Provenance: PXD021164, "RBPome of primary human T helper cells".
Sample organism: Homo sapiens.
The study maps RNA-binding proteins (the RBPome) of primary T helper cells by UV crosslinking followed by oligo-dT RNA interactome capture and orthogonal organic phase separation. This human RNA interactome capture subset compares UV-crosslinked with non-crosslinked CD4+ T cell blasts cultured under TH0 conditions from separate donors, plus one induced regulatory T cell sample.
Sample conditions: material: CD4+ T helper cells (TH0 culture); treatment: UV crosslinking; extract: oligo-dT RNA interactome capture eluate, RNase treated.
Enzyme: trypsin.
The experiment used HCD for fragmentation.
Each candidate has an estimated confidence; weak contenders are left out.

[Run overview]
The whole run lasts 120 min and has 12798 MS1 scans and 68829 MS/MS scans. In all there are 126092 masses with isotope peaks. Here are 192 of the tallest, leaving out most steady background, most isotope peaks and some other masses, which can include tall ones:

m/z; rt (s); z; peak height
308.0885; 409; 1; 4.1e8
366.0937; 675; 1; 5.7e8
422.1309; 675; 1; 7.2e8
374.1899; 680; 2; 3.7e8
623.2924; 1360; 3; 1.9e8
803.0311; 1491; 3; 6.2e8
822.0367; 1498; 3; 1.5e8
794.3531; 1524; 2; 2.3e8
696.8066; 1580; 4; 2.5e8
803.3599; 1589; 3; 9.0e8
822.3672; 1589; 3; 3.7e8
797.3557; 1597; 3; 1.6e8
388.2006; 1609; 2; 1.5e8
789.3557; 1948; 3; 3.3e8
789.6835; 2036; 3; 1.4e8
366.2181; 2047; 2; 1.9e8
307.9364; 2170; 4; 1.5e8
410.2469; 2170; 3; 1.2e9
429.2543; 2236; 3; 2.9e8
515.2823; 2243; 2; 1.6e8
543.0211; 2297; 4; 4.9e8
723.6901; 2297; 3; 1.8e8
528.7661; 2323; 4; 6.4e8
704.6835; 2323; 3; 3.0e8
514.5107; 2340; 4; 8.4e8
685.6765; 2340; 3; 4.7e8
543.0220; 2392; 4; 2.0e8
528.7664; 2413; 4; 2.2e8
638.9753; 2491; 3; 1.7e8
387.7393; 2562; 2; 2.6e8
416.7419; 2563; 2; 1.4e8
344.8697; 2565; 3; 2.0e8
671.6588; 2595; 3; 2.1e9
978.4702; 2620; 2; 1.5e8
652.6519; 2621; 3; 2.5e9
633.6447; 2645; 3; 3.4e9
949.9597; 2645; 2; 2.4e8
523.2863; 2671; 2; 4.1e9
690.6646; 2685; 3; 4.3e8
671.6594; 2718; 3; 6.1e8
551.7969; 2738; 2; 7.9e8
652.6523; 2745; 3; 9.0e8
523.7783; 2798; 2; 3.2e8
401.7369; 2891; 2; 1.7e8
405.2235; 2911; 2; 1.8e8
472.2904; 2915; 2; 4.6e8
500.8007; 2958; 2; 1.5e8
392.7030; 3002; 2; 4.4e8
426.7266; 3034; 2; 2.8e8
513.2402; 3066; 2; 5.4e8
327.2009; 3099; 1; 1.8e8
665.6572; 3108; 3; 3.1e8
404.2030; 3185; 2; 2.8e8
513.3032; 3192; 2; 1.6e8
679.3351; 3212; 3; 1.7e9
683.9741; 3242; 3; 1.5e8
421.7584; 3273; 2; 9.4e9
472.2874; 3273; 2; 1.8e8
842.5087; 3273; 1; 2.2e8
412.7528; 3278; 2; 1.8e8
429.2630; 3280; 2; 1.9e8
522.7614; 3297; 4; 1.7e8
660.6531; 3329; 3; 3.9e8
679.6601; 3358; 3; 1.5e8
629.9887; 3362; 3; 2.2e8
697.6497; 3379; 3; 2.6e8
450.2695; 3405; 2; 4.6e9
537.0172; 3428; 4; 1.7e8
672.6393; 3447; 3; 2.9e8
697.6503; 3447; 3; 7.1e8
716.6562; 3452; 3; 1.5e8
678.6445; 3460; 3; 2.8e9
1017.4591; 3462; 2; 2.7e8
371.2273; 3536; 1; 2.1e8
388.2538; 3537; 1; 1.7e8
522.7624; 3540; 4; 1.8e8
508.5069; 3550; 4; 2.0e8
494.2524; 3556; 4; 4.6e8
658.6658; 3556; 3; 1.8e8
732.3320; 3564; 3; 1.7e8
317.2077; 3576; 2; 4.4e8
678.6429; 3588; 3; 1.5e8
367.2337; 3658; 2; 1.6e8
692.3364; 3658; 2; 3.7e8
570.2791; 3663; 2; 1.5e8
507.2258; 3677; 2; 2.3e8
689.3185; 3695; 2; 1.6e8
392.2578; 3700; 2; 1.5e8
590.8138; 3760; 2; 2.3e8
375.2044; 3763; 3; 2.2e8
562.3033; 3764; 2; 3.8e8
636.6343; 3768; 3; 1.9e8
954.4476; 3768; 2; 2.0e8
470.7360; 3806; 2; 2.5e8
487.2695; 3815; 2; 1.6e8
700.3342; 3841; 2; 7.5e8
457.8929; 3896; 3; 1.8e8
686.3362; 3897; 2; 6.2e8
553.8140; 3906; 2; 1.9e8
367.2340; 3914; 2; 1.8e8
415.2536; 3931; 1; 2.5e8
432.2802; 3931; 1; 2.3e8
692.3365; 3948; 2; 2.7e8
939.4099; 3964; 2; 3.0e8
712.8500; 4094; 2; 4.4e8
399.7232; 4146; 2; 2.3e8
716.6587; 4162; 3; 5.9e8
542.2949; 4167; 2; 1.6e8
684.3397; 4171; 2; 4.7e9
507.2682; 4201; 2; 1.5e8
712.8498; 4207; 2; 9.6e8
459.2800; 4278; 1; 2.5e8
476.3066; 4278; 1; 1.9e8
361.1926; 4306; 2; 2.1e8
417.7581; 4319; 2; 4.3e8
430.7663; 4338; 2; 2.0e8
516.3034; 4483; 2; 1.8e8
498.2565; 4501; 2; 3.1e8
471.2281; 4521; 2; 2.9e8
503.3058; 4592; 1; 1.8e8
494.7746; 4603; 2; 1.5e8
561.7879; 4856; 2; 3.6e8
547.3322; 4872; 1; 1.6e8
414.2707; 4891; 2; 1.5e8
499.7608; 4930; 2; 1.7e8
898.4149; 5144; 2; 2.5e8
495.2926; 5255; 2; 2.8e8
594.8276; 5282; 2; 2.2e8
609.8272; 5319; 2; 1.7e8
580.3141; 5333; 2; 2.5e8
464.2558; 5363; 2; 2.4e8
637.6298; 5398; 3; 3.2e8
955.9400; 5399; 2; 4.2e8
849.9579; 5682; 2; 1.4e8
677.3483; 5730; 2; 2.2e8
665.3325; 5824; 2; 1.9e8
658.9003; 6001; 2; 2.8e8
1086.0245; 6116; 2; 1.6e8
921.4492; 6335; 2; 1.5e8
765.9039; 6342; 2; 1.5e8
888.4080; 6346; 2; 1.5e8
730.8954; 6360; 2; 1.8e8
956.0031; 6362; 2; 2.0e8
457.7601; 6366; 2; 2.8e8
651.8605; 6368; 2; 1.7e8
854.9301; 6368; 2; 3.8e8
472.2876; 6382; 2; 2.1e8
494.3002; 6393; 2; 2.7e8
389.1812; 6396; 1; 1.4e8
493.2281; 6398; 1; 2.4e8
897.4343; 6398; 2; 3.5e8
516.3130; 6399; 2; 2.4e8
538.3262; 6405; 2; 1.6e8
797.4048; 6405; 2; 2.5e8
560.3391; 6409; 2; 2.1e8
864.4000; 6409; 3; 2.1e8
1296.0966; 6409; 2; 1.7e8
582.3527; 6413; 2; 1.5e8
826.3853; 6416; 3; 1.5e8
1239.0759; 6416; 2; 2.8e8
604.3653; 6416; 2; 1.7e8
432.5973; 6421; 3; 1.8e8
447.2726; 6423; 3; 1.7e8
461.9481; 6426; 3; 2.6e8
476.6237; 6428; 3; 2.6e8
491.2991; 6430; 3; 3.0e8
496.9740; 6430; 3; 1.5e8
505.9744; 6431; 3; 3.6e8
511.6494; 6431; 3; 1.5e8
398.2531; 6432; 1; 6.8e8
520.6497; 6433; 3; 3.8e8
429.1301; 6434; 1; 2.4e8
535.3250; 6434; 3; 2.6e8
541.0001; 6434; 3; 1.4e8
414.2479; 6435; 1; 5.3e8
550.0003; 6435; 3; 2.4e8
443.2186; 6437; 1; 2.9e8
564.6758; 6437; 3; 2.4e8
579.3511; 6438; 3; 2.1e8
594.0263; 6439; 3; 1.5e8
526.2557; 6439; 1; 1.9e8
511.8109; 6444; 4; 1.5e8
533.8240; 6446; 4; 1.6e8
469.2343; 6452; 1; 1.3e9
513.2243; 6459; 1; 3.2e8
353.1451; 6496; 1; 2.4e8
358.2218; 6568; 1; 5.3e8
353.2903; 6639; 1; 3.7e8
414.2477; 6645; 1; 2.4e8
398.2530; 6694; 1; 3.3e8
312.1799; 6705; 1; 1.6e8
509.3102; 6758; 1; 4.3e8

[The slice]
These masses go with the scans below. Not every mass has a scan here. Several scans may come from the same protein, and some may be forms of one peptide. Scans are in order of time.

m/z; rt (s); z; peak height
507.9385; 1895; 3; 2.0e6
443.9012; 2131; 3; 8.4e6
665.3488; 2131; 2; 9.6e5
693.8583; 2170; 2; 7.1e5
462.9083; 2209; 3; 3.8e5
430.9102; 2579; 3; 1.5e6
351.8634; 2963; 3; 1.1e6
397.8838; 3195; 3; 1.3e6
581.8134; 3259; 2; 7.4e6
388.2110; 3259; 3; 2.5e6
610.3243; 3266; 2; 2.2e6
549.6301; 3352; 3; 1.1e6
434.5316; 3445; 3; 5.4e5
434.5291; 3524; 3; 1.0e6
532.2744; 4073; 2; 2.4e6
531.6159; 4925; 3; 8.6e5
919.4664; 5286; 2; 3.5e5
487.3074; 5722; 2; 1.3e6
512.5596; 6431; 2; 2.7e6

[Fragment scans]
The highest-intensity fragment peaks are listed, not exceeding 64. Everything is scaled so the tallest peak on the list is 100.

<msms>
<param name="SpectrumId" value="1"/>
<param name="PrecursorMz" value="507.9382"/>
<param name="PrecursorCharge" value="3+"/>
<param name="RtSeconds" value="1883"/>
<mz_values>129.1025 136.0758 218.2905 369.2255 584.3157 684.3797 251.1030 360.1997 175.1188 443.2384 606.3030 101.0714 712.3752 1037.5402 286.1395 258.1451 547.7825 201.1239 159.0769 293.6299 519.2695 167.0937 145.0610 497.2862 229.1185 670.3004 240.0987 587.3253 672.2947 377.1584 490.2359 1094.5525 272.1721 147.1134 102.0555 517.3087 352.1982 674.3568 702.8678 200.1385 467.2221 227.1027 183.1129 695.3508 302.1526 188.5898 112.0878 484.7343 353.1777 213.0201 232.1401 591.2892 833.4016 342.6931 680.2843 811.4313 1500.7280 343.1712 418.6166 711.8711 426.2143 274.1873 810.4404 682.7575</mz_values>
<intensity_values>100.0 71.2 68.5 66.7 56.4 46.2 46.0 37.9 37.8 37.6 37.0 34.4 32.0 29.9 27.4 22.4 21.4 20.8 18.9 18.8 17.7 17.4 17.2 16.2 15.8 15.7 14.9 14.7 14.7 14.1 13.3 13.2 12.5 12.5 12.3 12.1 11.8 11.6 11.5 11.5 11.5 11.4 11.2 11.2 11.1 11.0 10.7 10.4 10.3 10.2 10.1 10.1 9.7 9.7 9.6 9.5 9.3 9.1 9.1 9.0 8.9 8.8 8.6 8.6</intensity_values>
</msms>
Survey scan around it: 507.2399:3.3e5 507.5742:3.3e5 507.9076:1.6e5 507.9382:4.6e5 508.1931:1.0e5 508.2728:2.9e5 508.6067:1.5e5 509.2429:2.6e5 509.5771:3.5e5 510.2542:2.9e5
Peptide matches:
1) VE(+57.02)AKPEVQSQPPR, probability 35%
2) VEAKPE(+57.02)VQSQPPR, probability 25%
3) (+57.02)-VEAKPEVQSQPPR, probability 10%
4) VEAK(+57.02)PEVQSQPPR, probability 5%
Too few site-determining ions to place the modification firmly.
Fragment matches (first sequence): y(1) at 175.12; y(2) at 272.17; y(3) at 369.23; y(4) at 497.29; y(5) at 584.32; y(6) at 712.38; y(9) at 1037.54; y(9) 2+ at 519.27; y(12) 2+ at 711.87; b(2) at 286.14; b(7) at 810.44; b(12) 2+ at 674.36; y(3)-NH3 at 352.20; y(6)-NH3 at 695.35; y(12)-H2O 2+ at 702.87; a(2) at 258.15; imm. Q at 101.07; imm. E at 102.06; imm. R-NH3 at 112.09

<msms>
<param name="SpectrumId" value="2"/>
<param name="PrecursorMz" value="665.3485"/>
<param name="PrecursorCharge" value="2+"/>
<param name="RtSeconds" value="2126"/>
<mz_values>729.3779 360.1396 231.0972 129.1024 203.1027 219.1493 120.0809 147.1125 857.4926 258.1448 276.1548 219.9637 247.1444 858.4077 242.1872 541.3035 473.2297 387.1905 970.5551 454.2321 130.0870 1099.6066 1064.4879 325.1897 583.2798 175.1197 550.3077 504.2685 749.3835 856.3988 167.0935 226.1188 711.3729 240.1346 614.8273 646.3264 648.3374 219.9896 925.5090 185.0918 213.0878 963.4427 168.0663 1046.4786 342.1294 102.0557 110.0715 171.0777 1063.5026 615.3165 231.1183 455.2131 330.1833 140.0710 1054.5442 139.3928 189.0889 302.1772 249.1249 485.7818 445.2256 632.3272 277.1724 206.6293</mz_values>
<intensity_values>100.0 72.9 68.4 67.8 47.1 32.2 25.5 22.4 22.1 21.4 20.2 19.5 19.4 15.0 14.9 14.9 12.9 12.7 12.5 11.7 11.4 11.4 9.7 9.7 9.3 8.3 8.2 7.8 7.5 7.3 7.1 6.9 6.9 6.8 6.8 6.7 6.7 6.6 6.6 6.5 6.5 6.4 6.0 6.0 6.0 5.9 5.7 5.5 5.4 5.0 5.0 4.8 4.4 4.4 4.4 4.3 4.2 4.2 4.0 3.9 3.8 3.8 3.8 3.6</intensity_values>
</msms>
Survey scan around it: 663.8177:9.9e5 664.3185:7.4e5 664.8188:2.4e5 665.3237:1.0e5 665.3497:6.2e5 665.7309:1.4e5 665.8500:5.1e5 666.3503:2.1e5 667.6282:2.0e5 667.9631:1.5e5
Peptide matches:
1) TEELKPQVEEK, probability 99%
Fragment matches: y(1) at 147.11; y(2) at 276.15; y(4) at 504.27; y(5) at 632.33; y(6) at 729.38; y(8) at 970.56; y(8) 2+ at 485.78; y(9) at 1099.61; y(9) 2+ at 550.31; y(10) 2+ at 614.83; b(2) at 231.10; b(3) at 360.14; b(4) at 473.23; b(8) at 925.51; b(9) at 1054.54; y(1)-H2O at 129.10; y(1)-NH3 at 130.09; y(2)-H2O at 258.14; y(3)-H2O at 387.19; y(6)-H2O at 711.37; y(9)-H2O 2+ at 541.30; b(2)-H2O at 213.09; b(3)-H2O at 342.13; b(4)-H2O at 455.21; b(10)-H2O 2+ at 583.28; a(2) at 203.10; PQ internal at 226.12; LK internal at 242.19; PQV internal at 325.19; PQVE internal at 454.23; imm. E at 102.06

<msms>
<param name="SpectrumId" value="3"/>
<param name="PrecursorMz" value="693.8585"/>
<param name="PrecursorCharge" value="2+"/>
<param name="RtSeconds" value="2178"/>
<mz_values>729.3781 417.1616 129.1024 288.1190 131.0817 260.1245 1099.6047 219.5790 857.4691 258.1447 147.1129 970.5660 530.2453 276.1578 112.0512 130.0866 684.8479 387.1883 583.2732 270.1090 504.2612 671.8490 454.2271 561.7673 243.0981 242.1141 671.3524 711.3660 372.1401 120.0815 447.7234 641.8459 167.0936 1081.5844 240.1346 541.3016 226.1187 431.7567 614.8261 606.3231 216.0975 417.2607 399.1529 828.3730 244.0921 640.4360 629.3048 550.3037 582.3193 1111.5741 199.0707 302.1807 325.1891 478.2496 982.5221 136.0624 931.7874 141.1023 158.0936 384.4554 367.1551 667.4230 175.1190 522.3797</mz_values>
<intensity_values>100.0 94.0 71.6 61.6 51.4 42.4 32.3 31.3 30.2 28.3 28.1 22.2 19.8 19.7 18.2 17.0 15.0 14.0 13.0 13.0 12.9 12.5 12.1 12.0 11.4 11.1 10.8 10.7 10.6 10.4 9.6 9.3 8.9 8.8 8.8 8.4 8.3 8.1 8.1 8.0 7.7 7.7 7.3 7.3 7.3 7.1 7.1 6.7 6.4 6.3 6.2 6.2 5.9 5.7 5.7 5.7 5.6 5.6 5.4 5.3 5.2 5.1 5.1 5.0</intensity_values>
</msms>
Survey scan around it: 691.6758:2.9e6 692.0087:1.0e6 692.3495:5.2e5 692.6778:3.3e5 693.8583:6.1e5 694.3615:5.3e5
Relative to scan 2, this peptide measures about 57.02 Da heavier. Recurring here: that scan's y(1), y(2), y(4), y(6), y(8), y(9), y(9) 2+ and y(10) 2+. Shifted by that mass: that scan's b(2) to 288.12, b(3) to 417.16, b(4) to 530.25, b(8) to 982.52, b(9) to 1111.57.
Peptide matches:
1) (+57.02)-TEELKPQVEEK, probability 55%
2) TE(+57.02)ELKPQVEEK, probability 15%
Too few site-determining ions to place the modification firmly.
Fragment matches (first sequence): y(1) at 147.11; y(2) at 276.16; y(4) at 504.26; y(6) at 729.38; y(7) at 857.47; y(8) at 970.57; y(9) at 1099.60; y(9) 2+ at 550.30; y(10) 2+ at 614.83; b(2) at 288.12; b(3) at 417.16; b(4) at 530.25; b(8) at 982.52; b(9) at 1111.57; y(1)-H2O at 129.10; y(1)-NH3 at 130.09; y(2)-H2O at 258.14; y(3)-H2O at 387.19; y(6)-H2O at 711.37; y(9)-H2O at 1081.58; y(9)-H2O 2+ at 541.30; b(2)-H2O at 270.11; b(3)-H2O at 399.15; a(1) at 131.08; a(2) at 260.12; precursor-H2O 2+ at 684.85; PQ internal at 226.12; PQV internal at 325.19; PQVE internal at 454.23; PQVEE internal at 583.27

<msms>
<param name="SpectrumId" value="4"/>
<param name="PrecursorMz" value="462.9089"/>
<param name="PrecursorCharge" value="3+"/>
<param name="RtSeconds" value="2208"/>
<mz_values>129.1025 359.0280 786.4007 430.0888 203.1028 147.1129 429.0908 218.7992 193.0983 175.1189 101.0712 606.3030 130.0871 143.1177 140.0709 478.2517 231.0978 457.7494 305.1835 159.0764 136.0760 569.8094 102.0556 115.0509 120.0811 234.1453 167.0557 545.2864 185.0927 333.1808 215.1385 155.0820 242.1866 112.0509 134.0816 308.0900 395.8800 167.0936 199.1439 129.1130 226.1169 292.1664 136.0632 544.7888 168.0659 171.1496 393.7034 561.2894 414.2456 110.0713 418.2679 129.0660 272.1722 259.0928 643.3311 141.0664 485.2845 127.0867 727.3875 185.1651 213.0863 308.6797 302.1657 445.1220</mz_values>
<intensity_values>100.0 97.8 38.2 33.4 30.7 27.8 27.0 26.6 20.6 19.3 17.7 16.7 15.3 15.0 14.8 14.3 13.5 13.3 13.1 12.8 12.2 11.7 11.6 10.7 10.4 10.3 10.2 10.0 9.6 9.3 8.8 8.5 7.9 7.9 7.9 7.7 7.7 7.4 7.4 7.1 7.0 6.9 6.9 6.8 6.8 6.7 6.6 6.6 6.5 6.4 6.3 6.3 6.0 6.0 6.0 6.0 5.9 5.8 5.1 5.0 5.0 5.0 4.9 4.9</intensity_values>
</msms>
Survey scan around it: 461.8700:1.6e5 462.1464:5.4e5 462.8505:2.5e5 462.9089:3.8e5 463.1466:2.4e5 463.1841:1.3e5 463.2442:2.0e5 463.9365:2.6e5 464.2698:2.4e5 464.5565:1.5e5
Relative to scan 2, this peptide measures about 57.02 Da heavier. The peaks in common include scan 2's b(2) and y(1). Shifted by that mass, divided by the ion's charge: that scan's y(2) to 333.18, y(4) to 561.29, y(6) to 786.40, y(10) 2+ to 643.33.
Peptide matches:
1) TEELKPQVEE(+57.02)K, probability 80%
2) TEELKPQVE(+57.02)EK, probability 10%
Too few site-determining ions to place the modification firmly.
Fragment matches (first sequence): y(1) at 147.11; y(2) at 333.18; y(2) 2+ at 167.09; y(4) at 561.29; y(6) at 786.40; y(6) 2+ at 393.70; y(7) 2+ at 457.75; y(10) 2+ at 643.33; b(2) at 231.10; y(1)-H2O at 129.10; y(1)-NH3 at 130.09; y(9)-H2O 2+ at 569.81; b(2)-H2O at 213.09; a(2) at 203.10; imm. Q at 101.07; imm. E at 102.06

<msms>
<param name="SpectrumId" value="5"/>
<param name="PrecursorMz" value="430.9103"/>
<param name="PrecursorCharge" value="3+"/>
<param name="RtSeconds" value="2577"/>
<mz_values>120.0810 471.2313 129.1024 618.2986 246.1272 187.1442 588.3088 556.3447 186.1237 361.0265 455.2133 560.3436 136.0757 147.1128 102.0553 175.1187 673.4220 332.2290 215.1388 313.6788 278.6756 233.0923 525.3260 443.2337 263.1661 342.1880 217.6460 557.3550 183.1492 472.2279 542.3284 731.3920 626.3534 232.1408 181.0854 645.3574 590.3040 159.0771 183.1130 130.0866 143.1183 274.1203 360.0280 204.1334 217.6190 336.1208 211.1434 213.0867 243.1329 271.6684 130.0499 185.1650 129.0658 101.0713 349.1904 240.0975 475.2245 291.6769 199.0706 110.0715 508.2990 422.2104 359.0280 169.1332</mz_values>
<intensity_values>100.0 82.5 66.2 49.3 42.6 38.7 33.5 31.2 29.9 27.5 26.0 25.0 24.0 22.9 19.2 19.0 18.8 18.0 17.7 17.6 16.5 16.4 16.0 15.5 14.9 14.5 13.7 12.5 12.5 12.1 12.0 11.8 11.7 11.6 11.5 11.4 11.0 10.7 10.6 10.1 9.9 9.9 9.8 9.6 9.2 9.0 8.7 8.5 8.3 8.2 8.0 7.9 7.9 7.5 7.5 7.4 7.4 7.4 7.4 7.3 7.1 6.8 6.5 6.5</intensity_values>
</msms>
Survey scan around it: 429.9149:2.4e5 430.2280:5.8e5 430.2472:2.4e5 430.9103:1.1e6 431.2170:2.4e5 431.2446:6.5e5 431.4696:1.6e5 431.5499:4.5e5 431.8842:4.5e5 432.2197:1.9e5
Peptide matches:
1) RANEFLEVGKK, probability 98%
Fragment matches: y(1) at 147.11; y(3) at 332.23; y(5) at 560.34; y(6) at 673.42; b(3) at 342.19; b(4) at 471.23; b(5) at 618.30; y(1)-H2O at 129.10; y(1)-NH3 at 130.09; y(5)-H2O at 542.33; y(5)-H2O 2+ at 271.67; a(4) at 443.23; a(5) at 590.30; imm. E at 102.06; imm. F at 120.08

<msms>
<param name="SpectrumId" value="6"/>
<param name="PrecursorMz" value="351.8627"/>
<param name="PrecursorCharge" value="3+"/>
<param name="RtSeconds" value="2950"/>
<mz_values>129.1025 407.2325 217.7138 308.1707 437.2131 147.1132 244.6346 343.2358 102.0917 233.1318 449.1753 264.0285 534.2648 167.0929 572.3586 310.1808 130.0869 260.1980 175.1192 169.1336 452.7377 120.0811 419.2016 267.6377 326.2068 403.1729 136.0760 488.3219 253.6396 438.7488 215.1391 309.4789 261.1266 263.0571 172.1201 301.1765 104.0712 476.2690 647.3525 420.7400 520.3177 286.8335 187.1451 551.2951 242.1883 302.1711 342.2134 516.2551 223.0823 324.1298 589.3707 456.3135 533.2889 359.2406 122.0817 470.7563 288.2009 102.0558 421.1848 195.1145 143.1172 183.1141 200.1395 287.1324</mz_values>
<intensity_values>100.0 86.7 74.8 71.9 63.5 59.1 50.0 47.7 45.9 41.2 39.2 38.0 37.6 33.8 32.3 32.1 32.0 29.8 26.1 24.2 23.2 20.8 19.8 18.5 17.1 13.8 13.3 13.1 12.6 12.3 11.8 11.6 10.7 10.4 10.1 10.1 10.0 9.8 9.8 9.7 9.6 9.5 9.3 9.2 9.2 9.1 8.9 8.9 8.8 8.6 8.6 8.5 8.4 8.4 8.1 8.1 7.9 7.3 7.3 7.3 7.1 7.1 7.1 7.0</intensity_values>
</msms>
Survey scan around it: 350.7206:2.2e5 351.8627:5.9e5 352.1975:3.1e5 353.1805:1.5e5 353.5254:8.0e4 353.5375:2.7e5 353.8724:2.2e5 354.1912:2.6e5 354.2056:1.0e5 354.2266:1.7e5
Peptide matches:
1) IH(+57.02)EPIM(+15.99)LK, probability 55%
2) (+57.02)-IHEPIM(+15.99)LK, probability 15%
Too few site-determining ions to place the modification firmly.
Fragment matches (first sequence): y(1) at 147.11; y(2) at 260.20; y(3) at 407.23; y(4) at 520.32; y(7) 2+ at 470.76; b(2) at 308.17; b(3) at 437.21; b(4) at 534.26; b(4) 2+ at 267.64; b(5) at 647.35; y(1)-H2O at 129.10; y(1)-NH3 at 130.09; y(2)-H2O at 242.19; y(3)-CH4SO at 343.24; y(7)-CH4SO 2+ at 438.75; b(3)-H2O at 419.20; b(4)-H2O at 516.26; H(+57.02)EP-H2O internal at 403.17; H(+57.02)EP internal at 421.18; imm. E at 102.06

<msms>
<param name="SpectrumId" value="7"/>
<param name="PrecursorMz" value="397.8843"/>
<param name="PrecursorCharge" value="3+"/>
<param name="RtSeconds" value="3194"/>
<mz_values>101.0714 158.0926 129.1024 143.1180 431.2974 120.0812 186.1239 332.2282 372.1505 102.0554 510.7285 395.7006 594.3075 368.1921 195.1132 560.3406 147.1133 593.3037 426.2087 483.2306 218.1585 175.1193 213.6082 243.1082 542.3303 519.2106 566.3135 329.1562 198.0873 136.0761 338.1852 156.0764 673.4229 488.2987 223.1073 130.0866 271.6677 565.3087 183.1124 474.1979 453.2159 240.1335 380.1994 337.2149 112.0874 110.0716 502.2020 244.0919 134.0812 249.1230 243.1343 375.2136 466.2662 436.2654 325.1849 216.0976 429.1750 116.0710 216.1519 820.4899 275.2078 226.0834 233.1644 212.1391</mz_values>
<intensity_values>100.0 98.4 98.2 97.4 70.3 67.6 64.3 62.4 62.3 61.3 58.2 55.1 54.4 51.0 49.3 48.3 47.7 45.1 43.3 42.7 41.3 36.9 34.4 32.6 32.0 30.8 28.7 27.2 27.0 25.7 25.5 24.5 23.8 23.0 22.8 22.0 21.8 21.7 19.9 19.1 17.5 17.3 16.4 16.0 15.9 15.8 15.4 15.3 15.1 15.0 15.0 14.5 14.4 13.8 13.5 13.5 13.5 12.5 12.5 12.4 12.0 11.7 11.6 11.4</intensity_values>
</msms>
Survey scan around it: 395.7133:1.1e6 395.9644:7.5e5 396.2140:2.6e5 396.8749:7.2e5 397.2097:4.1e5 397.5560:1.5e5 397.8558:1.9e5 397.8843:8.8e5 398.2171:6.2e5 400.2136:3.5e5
Against scan 5, this peptide measures about 99.08 Da lighter. Shared peaks include that scan's y(1), y(3), y(5) and y(6). Shifted by that mass: that scan's b(3) to 243.11 (b(2) here), b(4) to 372.15 (b(3) here).
Peptide matches:
1) (+57.02)-ANEFLEVGKK, probability 75%
Fragment matches: y(1) at 147.11; y(2) at 275.21; y(3) at 332.23; y(4) at 431.30; y(4) 2+ at 216.15; y(5) at 560.34; y(6) at 673.42; y(6) 2+ at 337.21; y(7) at 820.49; b(2) at 243.11; b(3) at 372.15; y(1)-H2O at 129.10; y(1)-NH3 at 130.09; y(5)-H2O at 542.33; y(5)-H2O 2+ at 271.67; y(8)-H2O 2+ at 466.27; b(2)-NH3 at 226.08; a(1) at 101.07; imm. E at 102.06; imm. F at 120.08

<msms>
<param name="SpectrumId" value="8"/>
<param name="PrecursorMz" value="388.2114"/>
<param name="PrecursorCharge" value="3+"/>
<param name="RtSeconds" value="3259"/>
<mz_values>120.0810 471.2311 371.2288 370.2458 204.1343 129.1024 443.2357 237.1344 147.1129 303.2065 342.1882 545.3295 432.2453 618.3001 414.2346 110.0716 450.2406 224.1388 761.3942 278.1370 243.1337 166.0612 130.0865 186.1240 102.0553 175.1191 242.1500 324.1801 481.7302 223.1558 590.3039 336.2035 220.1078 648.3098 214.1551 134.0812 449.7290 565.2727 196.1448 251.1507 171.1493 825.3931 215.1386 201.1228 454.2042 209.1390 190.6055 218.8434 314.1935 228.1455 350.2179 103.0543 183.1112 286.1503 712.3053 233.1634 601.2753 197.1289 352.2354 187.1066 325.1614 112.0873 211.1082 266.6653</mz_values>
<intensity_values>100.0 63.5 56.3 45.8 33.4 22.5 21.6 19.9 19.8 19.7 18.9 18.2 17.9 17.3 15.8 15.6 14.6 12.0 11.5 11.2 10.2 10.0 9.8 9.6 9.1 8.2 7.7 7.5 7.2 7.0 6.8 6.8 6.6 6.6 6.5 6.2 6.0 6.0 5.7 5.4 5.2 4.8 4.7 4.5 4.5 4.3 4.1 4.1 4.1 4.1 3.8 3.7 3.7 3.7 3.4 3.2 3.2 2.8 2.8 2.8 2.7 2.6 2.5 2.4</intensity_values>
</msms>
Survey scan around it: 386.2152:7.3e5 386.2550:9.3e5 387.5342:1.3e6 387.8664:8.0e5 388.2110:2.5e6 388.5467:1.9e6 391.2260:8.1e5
Relative to scan 5, the neutral mass is about 128.10 Da lighter. Recurring here: scan 5's b(3), b(4), b(5) and y(1). Moved by the same mass: that scan's y(3) to 204.13 (y(2) here), y(5) to 432.25 (y(4) here), y(6) to 545.33 (y(5) here).
Peptide matches:
1) RANEFLEVGK, probability 99%
Fragment matches: y(1) at 147.11; y(2) at 204.13; y(3) at 303.21; y(4) at 432.25; y(5) at 545.33; b(2) at 228.15; b(3) at 342.19; b(4) at 471.23; b(5) at 618.30; y(1)-H2O at 129.10; y(1)-NH3 at 130.09; y(2)-H2O at 186.12; y(2)-NH3 at 187.11; y(4)-H2O at 414.23; b(3)-H2O at 324.18; b(3)-NH3 at 325.16; b(4)-NH3 at 454.20; b(5)-NH3 at 601.28; a(3) at 314.19; a(4) at 443.24; a(5) at 590.30; LE-CO internal at 215.14; LE internal at 243.13; imm. E at 102.06; imm. R-NH3 at 112.09; imm. F at 120.08
Likely interfering peptide: VVHIM(+15.99)DFQR/3 at m/z 387.53, with y(1) at 175.12; b(3) at 336.20; y(4) at 565.27; y(5) at 712.31; y(6) at 825.39

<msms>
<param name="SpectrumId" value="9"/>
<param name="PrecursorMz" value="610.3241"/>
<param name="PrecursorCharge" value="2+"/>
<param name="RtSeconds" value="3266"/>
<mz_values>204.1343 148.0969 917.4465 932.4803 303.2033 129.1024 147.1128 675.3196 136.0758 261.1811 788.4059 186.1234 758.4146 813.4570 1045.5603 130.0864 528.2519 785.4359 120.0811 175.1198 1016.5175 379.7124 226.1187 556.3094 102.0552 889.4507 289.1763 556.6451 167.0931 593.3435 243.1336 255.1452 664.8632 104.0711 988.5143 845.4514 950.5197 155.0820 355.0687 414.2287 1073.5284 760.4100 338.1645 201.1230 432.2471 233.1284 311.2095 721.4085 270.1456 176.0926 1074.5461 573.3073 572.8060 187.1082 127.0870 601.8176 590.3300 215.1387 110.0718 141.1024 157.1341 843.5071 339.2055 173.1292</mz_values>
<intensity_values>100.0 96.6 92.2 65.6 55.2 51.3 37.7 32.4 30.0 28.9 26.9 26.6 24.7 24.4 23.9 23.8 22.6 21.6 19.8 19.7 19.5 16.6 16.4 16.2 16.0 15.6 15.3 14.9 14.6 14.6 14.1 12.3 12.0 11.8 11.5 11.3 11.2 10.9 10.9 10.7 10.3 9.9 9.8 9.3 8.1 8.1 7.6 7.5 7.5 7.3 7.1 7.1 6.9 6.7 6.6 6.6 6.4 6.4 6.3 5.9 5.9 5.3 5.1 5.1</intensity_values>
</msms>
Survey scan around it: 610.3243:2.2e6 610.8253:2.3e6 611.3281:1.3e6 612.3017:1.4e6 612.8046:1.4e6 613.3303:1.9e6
Peptide matches:
1) RANE(+57.02)FLEVGK, probability 35%
2) (+57.02)-RANEFLEVGK, probability 30%
Too few site-determining ions to place the modification firmly.
Fragment matches (first sequence): y(1) at 147.11; y(2) at 204.13; y(3) at 303.20; y(4) at 432.25; b(4) at 528.25; b(5) at 675.32; b(5) 2+ at 338.16; b(6) at 788.41; b(7) at 917.45; b(8) at 1016.52; b(9) at 1073.53; y(1)-H2O at 129.10; y(1)-NH3 at 130.09; y(2)-H2O at 186.12; y(2)-NH3 at 187.11; a(6) at 760.41; a(7) at 889.45; a(8) at 988.51; precursor-NH3 2+ at 601.82; imm. E at 102.06; imm. F at 120.08

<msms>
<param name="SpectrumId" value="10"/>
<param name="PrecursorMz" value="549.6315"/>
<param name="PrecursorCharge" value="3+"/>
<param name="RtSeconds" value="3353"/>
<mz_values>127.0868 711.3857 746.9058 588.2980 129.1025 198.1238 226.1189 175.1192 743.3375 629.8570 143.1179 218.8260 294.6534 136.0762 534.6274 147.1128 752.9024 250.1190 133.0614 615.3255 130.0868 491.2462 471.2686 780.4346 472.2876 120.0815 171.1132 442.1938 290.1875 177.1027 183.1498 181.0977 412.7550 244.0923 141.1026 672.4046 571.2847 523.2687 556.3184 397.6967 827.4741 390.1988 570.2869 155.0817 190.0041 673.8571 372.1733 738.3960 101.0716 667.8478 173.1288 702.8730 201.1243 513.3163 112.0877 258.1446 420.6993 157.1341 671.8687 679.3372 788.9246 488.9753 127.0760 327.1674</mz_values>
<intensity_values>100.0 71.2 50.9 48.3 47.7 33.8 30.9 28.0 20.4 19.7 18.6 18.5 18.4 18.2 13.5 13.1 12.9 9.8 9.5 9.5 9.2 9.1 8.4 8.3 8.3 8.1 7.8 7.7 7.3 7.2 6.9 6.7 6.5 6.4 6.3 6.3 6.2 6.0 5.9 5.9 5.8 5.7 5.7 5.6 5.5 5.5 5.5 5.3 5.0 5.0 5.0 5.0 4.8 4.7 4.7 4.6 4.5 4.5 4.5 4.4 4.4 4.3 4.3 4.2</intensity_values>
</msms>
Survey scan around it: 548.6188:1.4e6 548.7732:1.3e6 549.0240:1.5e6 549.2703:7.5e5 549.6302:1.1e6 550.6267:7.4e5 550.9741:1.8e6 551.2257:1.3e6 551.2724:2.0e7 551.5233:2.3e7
Peptide matches:
1) (+57.02)-PAYFQRPENALKR, probability 70%
Fragment matches: y(1) at 175.12; y(7) at 827.47; y(9) 2+ at 556.32; y(10) 2+ at 629.86; y(11) 2+ at 711.39; y(12) 2+ at 746.91; b(1) at 155.08; b(2) at 226.12; y(11)-NH3 2+ at 702.87; y(12)-NH3 2+ at 738.40; a(1) at 127.09; a(2) at 198.12; EN internal at 244.09; imm. Q at 101.07; imm. R-NH3 at 112.09; imm. F at 120.08; imm. Y at 136.08

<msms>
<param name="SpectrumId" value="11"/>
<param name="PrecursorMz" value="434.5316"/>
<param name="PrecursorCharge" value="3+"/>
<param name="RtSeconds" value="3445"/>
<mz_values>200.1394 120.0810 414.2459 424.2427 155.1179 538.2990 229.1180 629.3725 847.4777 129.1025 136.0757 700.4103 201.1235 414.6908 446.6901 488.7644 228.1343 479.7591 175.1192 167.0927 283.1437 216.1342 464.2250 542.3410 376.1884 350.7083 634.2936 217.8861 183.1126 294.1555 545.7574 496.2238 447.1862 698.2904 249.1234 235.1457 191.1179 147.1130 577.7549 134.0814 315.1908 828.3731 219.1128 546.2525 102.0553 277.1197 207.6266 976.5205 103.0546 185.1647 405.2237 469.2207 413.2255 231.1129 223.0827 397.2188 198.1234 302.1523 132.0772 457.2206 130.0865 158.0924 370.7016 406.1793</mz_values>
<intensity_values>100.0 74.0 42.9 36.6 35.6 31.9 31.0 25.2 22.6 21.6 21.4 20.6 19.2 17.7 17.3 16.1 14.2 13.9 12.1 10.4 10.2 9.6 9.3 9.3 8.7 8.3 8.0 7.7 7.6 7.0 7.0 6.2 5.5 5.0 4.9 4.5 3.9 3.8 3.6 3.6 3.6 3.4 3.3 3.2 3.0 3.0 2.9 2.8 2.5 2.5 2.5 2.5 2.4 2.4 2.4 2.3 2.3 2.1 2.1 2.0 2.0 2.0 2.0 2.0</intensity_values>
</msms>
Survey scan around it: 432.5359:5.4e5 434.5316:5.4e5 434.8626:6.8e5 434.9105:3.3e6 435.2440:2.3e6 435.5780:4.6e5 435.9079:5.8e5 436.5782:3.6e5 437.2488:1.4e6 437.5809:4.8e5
Peptide matches:
1) FYVH(+57.02)NDM(+15.99)FR, probability 40%
Fragment matches: y(1) at 175.12; y(3) at 469.22; y(5) at 698.29; y(6) 2+ at 446.69; y(7) 2+ at 496.22; y(8) 2+ at 577.75; y(1)-NH3 at 158.09; y(3)-CH4SO at 405.22; y(5)-CH4SO at 634.29; y(6)-CH4SO at 828.37; y(6)-CH4SO 2+ at 414.69; y(7)-CH4SO 2+ at 464.23; y(8)-CH4SO 2+ at 545.76; a(2) at 283.14; imm. F at 120.08; imm. Y at 136.08

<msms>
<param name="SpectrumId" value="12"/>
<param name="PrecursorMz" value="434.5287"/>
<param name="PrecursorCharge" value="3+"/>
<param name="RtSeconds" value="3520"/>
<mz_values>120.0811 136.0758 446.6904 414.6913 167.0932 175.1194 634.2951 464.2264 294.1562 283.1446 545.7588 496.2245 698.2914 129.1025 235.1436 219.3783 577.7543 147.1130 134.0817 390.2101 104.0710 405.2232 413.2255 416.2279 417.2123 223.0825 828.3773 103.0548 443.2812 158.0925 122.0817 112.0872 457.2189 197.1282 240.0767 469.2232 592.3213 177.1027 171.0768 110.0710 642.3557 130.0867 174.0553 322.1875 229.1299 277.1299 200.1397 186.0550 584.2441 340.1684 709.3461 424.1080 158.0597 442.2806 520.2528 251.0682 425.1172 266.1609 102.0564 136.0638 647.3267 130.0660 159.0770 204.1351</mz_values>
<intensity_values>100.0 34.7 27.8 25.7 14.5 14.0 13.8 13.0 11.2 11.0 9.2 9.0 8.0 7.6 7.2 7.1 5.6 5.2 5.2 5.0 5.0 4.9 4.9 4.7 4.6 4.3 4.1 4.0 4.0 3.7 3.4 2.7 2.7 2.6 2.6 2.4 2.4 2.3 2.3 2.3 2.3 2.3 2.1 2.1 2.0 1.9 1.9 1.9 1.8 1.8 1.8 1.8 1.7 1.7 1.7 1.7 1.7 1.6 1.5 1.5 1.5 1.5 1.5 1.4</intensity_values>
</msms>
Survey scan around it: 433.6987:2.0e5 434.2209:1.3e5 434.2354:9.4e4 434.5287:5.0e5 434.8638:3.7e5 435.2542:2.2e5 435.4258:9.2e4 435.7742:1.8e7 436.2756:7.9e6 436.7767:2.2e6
Peptide matches:
1) FYVH(+57.02)NDM(+15.99)FR, probability 90%
Fragment matches: y(1) at 175.12; y(2) at 322.19; y(3) at 469.22; y(4) at 584.24; y(5) at 698.29; y(6) 2+ at 446.69; y(7) 2+ at 496.22; y(8) 2+ at 577.75; y(1)-NH3 at 158.09; y(3)-CH4SO at 405.22; y(4)-CH4SO at 520.25; y(5)-CH4SO at 634.30; y(6)-CH4SO at 828.38; y(6)-CH4SO 2+ at 414.69; y(7)-CH4SO 2+ at 464.23; y(8)-CH4SO 2+ at 545.76; a(2) at 283.14; VH(+57.02)-CO internal at 266.16; VH(+57.02) internal at 294.16; YVH(+57.02) internal at 457.22; imm. H at 110.07; imm. R-NH3 at 112.09; imm. F at 120.08; imm. Y at 136.08

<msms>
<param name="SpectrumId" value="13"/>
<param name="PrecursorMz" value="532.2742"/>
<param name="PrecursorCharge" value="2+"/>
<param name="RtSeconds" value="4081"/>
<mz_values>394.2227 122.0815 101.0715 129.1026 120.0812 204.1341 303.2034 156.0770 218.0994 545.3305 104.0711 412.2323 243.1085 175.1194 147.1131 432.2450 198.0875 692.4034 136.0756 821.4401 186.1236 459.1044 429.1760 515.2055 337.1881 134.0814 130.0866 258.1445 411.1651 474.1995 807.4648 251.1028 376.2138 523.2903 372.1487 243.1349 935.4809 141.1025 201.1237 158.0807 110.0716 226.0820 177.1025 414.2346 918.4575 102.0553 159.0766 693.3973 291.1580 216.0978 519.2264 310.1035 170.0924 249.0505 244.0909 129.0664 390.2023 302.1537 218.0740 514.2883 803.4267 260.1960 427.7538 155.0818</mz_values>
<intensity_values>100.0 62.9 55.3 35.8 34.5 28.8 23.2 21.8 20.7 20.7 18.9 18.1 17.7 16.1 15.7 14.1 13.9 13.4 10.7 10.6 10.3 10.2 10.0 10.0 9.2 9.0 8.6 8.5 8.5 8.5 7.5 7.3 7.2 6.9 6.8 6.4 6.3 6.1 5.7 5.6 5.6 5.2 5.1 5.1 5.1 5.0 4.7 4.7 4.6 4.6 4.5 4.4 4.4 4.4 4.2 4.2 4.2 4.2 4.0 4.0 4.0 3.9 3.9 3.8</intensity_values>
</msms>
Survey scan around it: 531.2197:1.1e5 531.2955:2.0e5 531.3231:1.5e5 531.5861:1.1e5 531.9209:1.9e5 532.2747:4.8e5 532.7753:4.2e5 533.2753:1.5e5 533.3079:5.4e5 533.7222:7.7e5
Relative to scan 8, this peptide measures about 99.08 Da lighter. Recurring here: scan 8's y(1), y(2), y(3), y(4) and y(5). Shifted by that mass: scan 8's b(2) to 129.07 (b(1) here), b(3) to 243.11 (b(2) here), b(4) to 372.15 (b(3) here), b(5) to 519.23 (b(4) here).
Peptide matches:
1) (+57.02)-ANEFLEVGK, probability 85%
Fragment matches: y(1) at 147.11; y(2) at 204.13; y(3) at 303.20; y(4) at 432.25; y(5) at 545.33; y(6) at 692.40; y(7) at 821.44; y(8) at 935.48; b(1) at 129.07; b(2) at 243.11; b(3) at 372.15; b(4) at 519.23; y(1)-H2O at 129.10; y(1)-NH3 at 130.09; y(2)-H2O at 186.12; y(4)-H2O at 414.23; y(7)-H2O at 803.43; y(8)-NH3 at 918.46; b(2)-NH3 at 226.08; a(1) at 101.07; EFL internal at 390.20; imm. E at 102.06; imm. F at 120.08

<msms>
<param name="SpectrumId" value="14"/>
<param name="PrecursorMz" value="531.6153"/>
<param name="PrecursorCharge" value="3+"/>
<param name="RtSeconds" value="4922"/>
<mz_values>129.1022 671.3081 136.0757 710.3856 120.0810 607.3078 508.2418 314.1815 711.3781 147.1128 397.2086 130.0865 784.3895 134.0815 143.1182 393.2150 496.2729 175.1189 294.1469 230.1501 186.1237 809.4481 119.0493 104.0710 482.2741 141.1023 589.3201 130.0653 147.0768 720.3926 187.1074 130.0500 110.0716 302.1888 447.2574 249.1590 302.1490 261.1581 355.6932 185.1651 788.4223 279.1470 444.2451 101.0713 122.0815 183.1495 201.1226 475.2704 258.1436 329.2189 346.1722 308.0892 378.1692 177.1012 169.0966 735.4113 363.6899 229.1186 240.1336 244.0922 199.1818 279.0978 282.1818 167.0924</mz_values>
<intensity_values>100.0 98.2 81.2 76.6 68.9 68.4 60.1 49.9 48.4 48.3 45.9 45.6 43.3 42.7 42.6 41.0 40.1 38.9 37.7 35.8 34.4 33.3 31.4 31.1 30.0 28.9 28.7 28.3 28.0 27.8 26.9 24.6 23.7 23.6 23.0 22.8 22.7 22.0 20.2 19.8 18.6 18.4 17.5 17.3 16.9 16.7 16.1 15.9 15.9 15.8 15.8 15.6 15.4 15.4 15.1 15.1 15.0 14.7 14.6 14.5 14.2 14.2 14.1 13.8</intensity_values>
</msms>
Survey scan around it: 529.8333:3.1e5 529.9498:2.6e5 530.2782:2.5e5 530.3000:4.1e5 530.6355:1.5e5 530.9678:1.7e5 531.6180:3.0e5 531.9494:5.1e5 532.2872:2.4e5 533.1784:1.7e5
Peptide matches:
1) (+57.02)-KQPALDVLYDVM(+15.99)K, probability 80%
2) K(+57.02)QPALDVLYDVM(+15.99)K, probability 5%
Too few site-determining ions to place the modification firmly.
Fragment matches (first sequence): y(1) at 147.11; y(2) at 294.15; y(3) at 393.22; y(4) at 508.24; y(5) at 671.31; y(6) at 784.39; b(1) at 186.12; b(2) at 314.18; b(4) at 482.27; b(6) at 710.39; b(6) 2+ at 355.69; b(7) at 809.45; y(1)-H2O at 129.10; y(1)-NH3 at 130.09; y(2)-CH4SO at 230.15; y(3)-CH4SO at 329.22; y(4)-CH4SO at 444.25; y(5)-CH4SO at 607.31; y(6)-CH4SO at 720.39; PAL internal at 282.18; PALD internal at 397.21; PALDV internal at 496.27; imm. Q at 101.07; imm. Y at 136.08

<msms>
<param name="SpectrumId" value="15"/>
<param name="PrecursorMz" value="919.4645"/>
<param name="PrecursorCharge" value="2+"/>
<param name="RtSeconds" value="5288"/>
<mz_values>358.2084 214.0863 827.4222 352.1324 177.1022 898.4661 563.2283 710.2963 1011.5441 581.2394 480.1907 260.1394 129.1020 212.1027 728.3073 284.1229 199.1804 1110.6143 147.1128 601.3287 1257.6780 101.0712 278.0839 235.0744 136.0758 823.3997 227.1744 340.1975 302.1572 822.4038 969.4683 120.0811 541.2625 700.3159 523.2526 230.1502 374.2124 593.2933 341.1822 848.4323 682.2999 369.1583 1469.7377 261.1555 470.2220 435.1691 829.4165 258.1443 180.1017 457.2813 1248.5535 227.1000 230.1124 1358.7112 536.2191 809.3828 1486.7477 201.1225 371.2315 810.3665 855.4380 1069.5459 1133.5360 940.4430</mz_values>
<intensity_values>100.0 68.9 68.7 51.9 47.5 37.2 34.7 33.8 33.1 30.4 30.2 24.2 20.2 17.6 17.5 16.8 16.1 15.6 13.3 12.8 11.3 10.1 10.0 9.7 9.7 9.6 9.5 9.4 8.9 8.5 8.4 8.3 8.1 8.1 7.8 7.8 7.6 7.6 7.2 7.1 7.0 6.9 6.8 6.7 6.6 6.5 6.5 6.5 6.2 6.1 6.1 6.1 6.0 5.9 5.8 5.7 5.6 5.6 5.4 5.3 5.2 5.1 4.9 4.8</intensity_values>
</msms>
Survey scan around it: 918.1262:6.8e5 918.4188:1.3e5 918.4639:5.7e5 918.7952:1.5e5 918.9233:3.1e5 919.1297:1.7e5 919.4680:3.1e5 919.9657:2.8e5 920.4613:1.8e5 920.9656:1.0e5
Peptide matches:
1) (+57.02)-FM(+15.99)QTFVLAPEGSVPNK, probability 90%
Fragment matches: y(1) at 147.11; y(2) at 261.16; y(3) at 358.21; y(4) at 457.28; y(6) at 601.33; y(8) at 827.42; y(9) at 898.47; y(10) at 1011.54; y(11) at 1110.61; y(12) at 1257.68; b(2) at 352.13; b(3) at 480.19; b(4) at 581.24; b(5) at 728.31; y(1)-H2O at 129.10; y(3)-H2O at 340.20; y(3)-NH3 at 341.18; b(4)-H2O at 563.23; b(5)-H2O at 710.30; a(1) at 177.10; a(5) at 700.32; PN internal at 212.10; QT internal at 230.11; PEG internal at 284.12; PEGSV internal at 470.22; imm. Q at 101.07; imm. F at 120.08

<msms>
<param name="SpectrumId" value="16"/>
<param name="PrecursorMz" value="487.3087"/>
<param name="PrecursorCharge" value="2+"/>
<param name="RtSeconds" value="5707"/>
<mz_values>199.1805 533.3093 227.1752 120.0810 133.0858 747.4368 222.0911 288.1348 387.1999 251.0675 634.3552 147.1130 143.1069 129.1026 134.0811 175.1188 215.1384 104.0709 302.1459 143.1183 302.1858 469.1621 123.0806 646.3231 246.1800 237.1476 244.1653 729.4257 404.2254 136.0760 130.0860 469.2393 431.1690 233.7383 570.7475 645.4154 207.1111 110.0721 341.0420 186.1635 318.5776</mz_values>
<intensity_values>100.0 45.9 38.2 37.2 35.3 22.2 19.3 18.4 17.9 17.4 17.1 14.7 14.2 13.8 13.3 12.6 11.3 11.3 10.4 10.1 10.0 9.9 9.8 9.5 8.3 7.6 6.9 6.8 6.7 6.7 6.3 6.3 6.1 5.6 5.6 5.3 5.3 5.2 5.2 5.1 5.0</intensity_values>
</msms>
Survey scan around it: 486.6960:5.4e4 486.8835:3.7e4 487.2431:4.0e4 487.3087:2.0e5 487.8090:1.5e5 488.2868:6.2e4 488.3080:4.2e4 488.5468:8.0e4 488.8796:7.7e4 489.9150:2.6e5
Peptide matches:
1) LLLTPW(+3.99)VK, probability 90%
Fragment matches: y(1) at 147.11; y(2) at 246.18; y(4) at 533.31; y(5) at 634.36; y(6) at 747.44; b(2) at 227.18; y(1)-H2O at 129.10; y(1)-NH3 at 130.09; y(6)-H2O at 729.43; a(2) at 199.18; LT internal at 215.14; PW(+3.99) internal at 288.13; PW(+3.99)V internal at 387.20

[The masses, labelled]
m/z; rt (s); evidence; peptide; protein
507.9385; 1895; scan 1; VE(+57.02)AKPEVQSQPPR (only a guess); G3BP2, if the peptide is right
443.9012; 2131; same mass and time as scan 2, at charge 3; TEELKPQVEEK; G3BP2
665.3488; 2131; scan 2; TEELKPQVEEK; G3BP2
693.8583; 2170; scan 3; (+57.02)-TEELKPQVEEK (uncertain); G3BP2, if the peptide is right
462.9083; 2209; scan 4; TEELKPQVEE(+57.02)K (site uncertain); G3BP2
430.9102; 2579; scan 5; RANEFLEVGKK; EIF3A
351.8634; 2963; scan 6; IH(+57.02)EPIM(+15.99)LK (uncertain); EIF3A, if the peptide is right
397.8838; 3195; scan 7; (+57.02)-ANEFLEVGKK (uncertain); EIF3A, if the peptide is right
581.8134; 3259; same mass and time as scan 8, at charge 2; RANEFLEVGK; EIF3A
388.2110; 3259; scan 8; RANEFLEVGK; EIF3A
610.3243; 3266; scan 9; RANE(+57.02)FLEVGK (only a guess); EIF3A, if the peptide is right
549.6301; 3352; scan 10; (+57.02)-PAYFQRPENALKR (uncertain); EIF3A, if the peptide is right
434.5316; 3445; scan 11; FYVH(+57.02)NDM(+15.99)FR (only a guess); G3BP2, if the peptide is right
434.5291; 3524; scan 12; FYVH(+57.02)NDM(+15.99)FR; G3BP2
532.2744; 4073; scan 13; (+57.02)-ANEFLEVGK; EIF3A
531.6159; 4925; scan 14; (+57.02)-KQPALDVLYDVM(+15.99)K (site uncertain); EIF3A
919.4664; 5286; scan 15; (+57.02)-FM(+15.99)QTFVLAPEGSVPNK; G3BP2
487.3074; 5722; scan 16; LLLTPW(+3.99)VK; EIF3A
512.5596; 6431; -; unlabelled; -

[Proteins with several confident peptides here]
- Scans 2, 4, 12 and 15: 3 peptides of Ras GTPase-activating protein-binding protein 2 (G3BP2, Q9UN86). These scans cover residues 108-132 and 206-216 of its 482 residues. Scans 1, 3 and 11 may belong here too.
- Scans 5, 8, 13, 14 and 16: 5 peptides of Eukaryotic translation initiation factor 3 subunit A (EIF3A, Q14152). These scans cover residues 14-36 and 144-151 of its 1382 residues. Scans 6, 7, 9 and 10 may belong here too.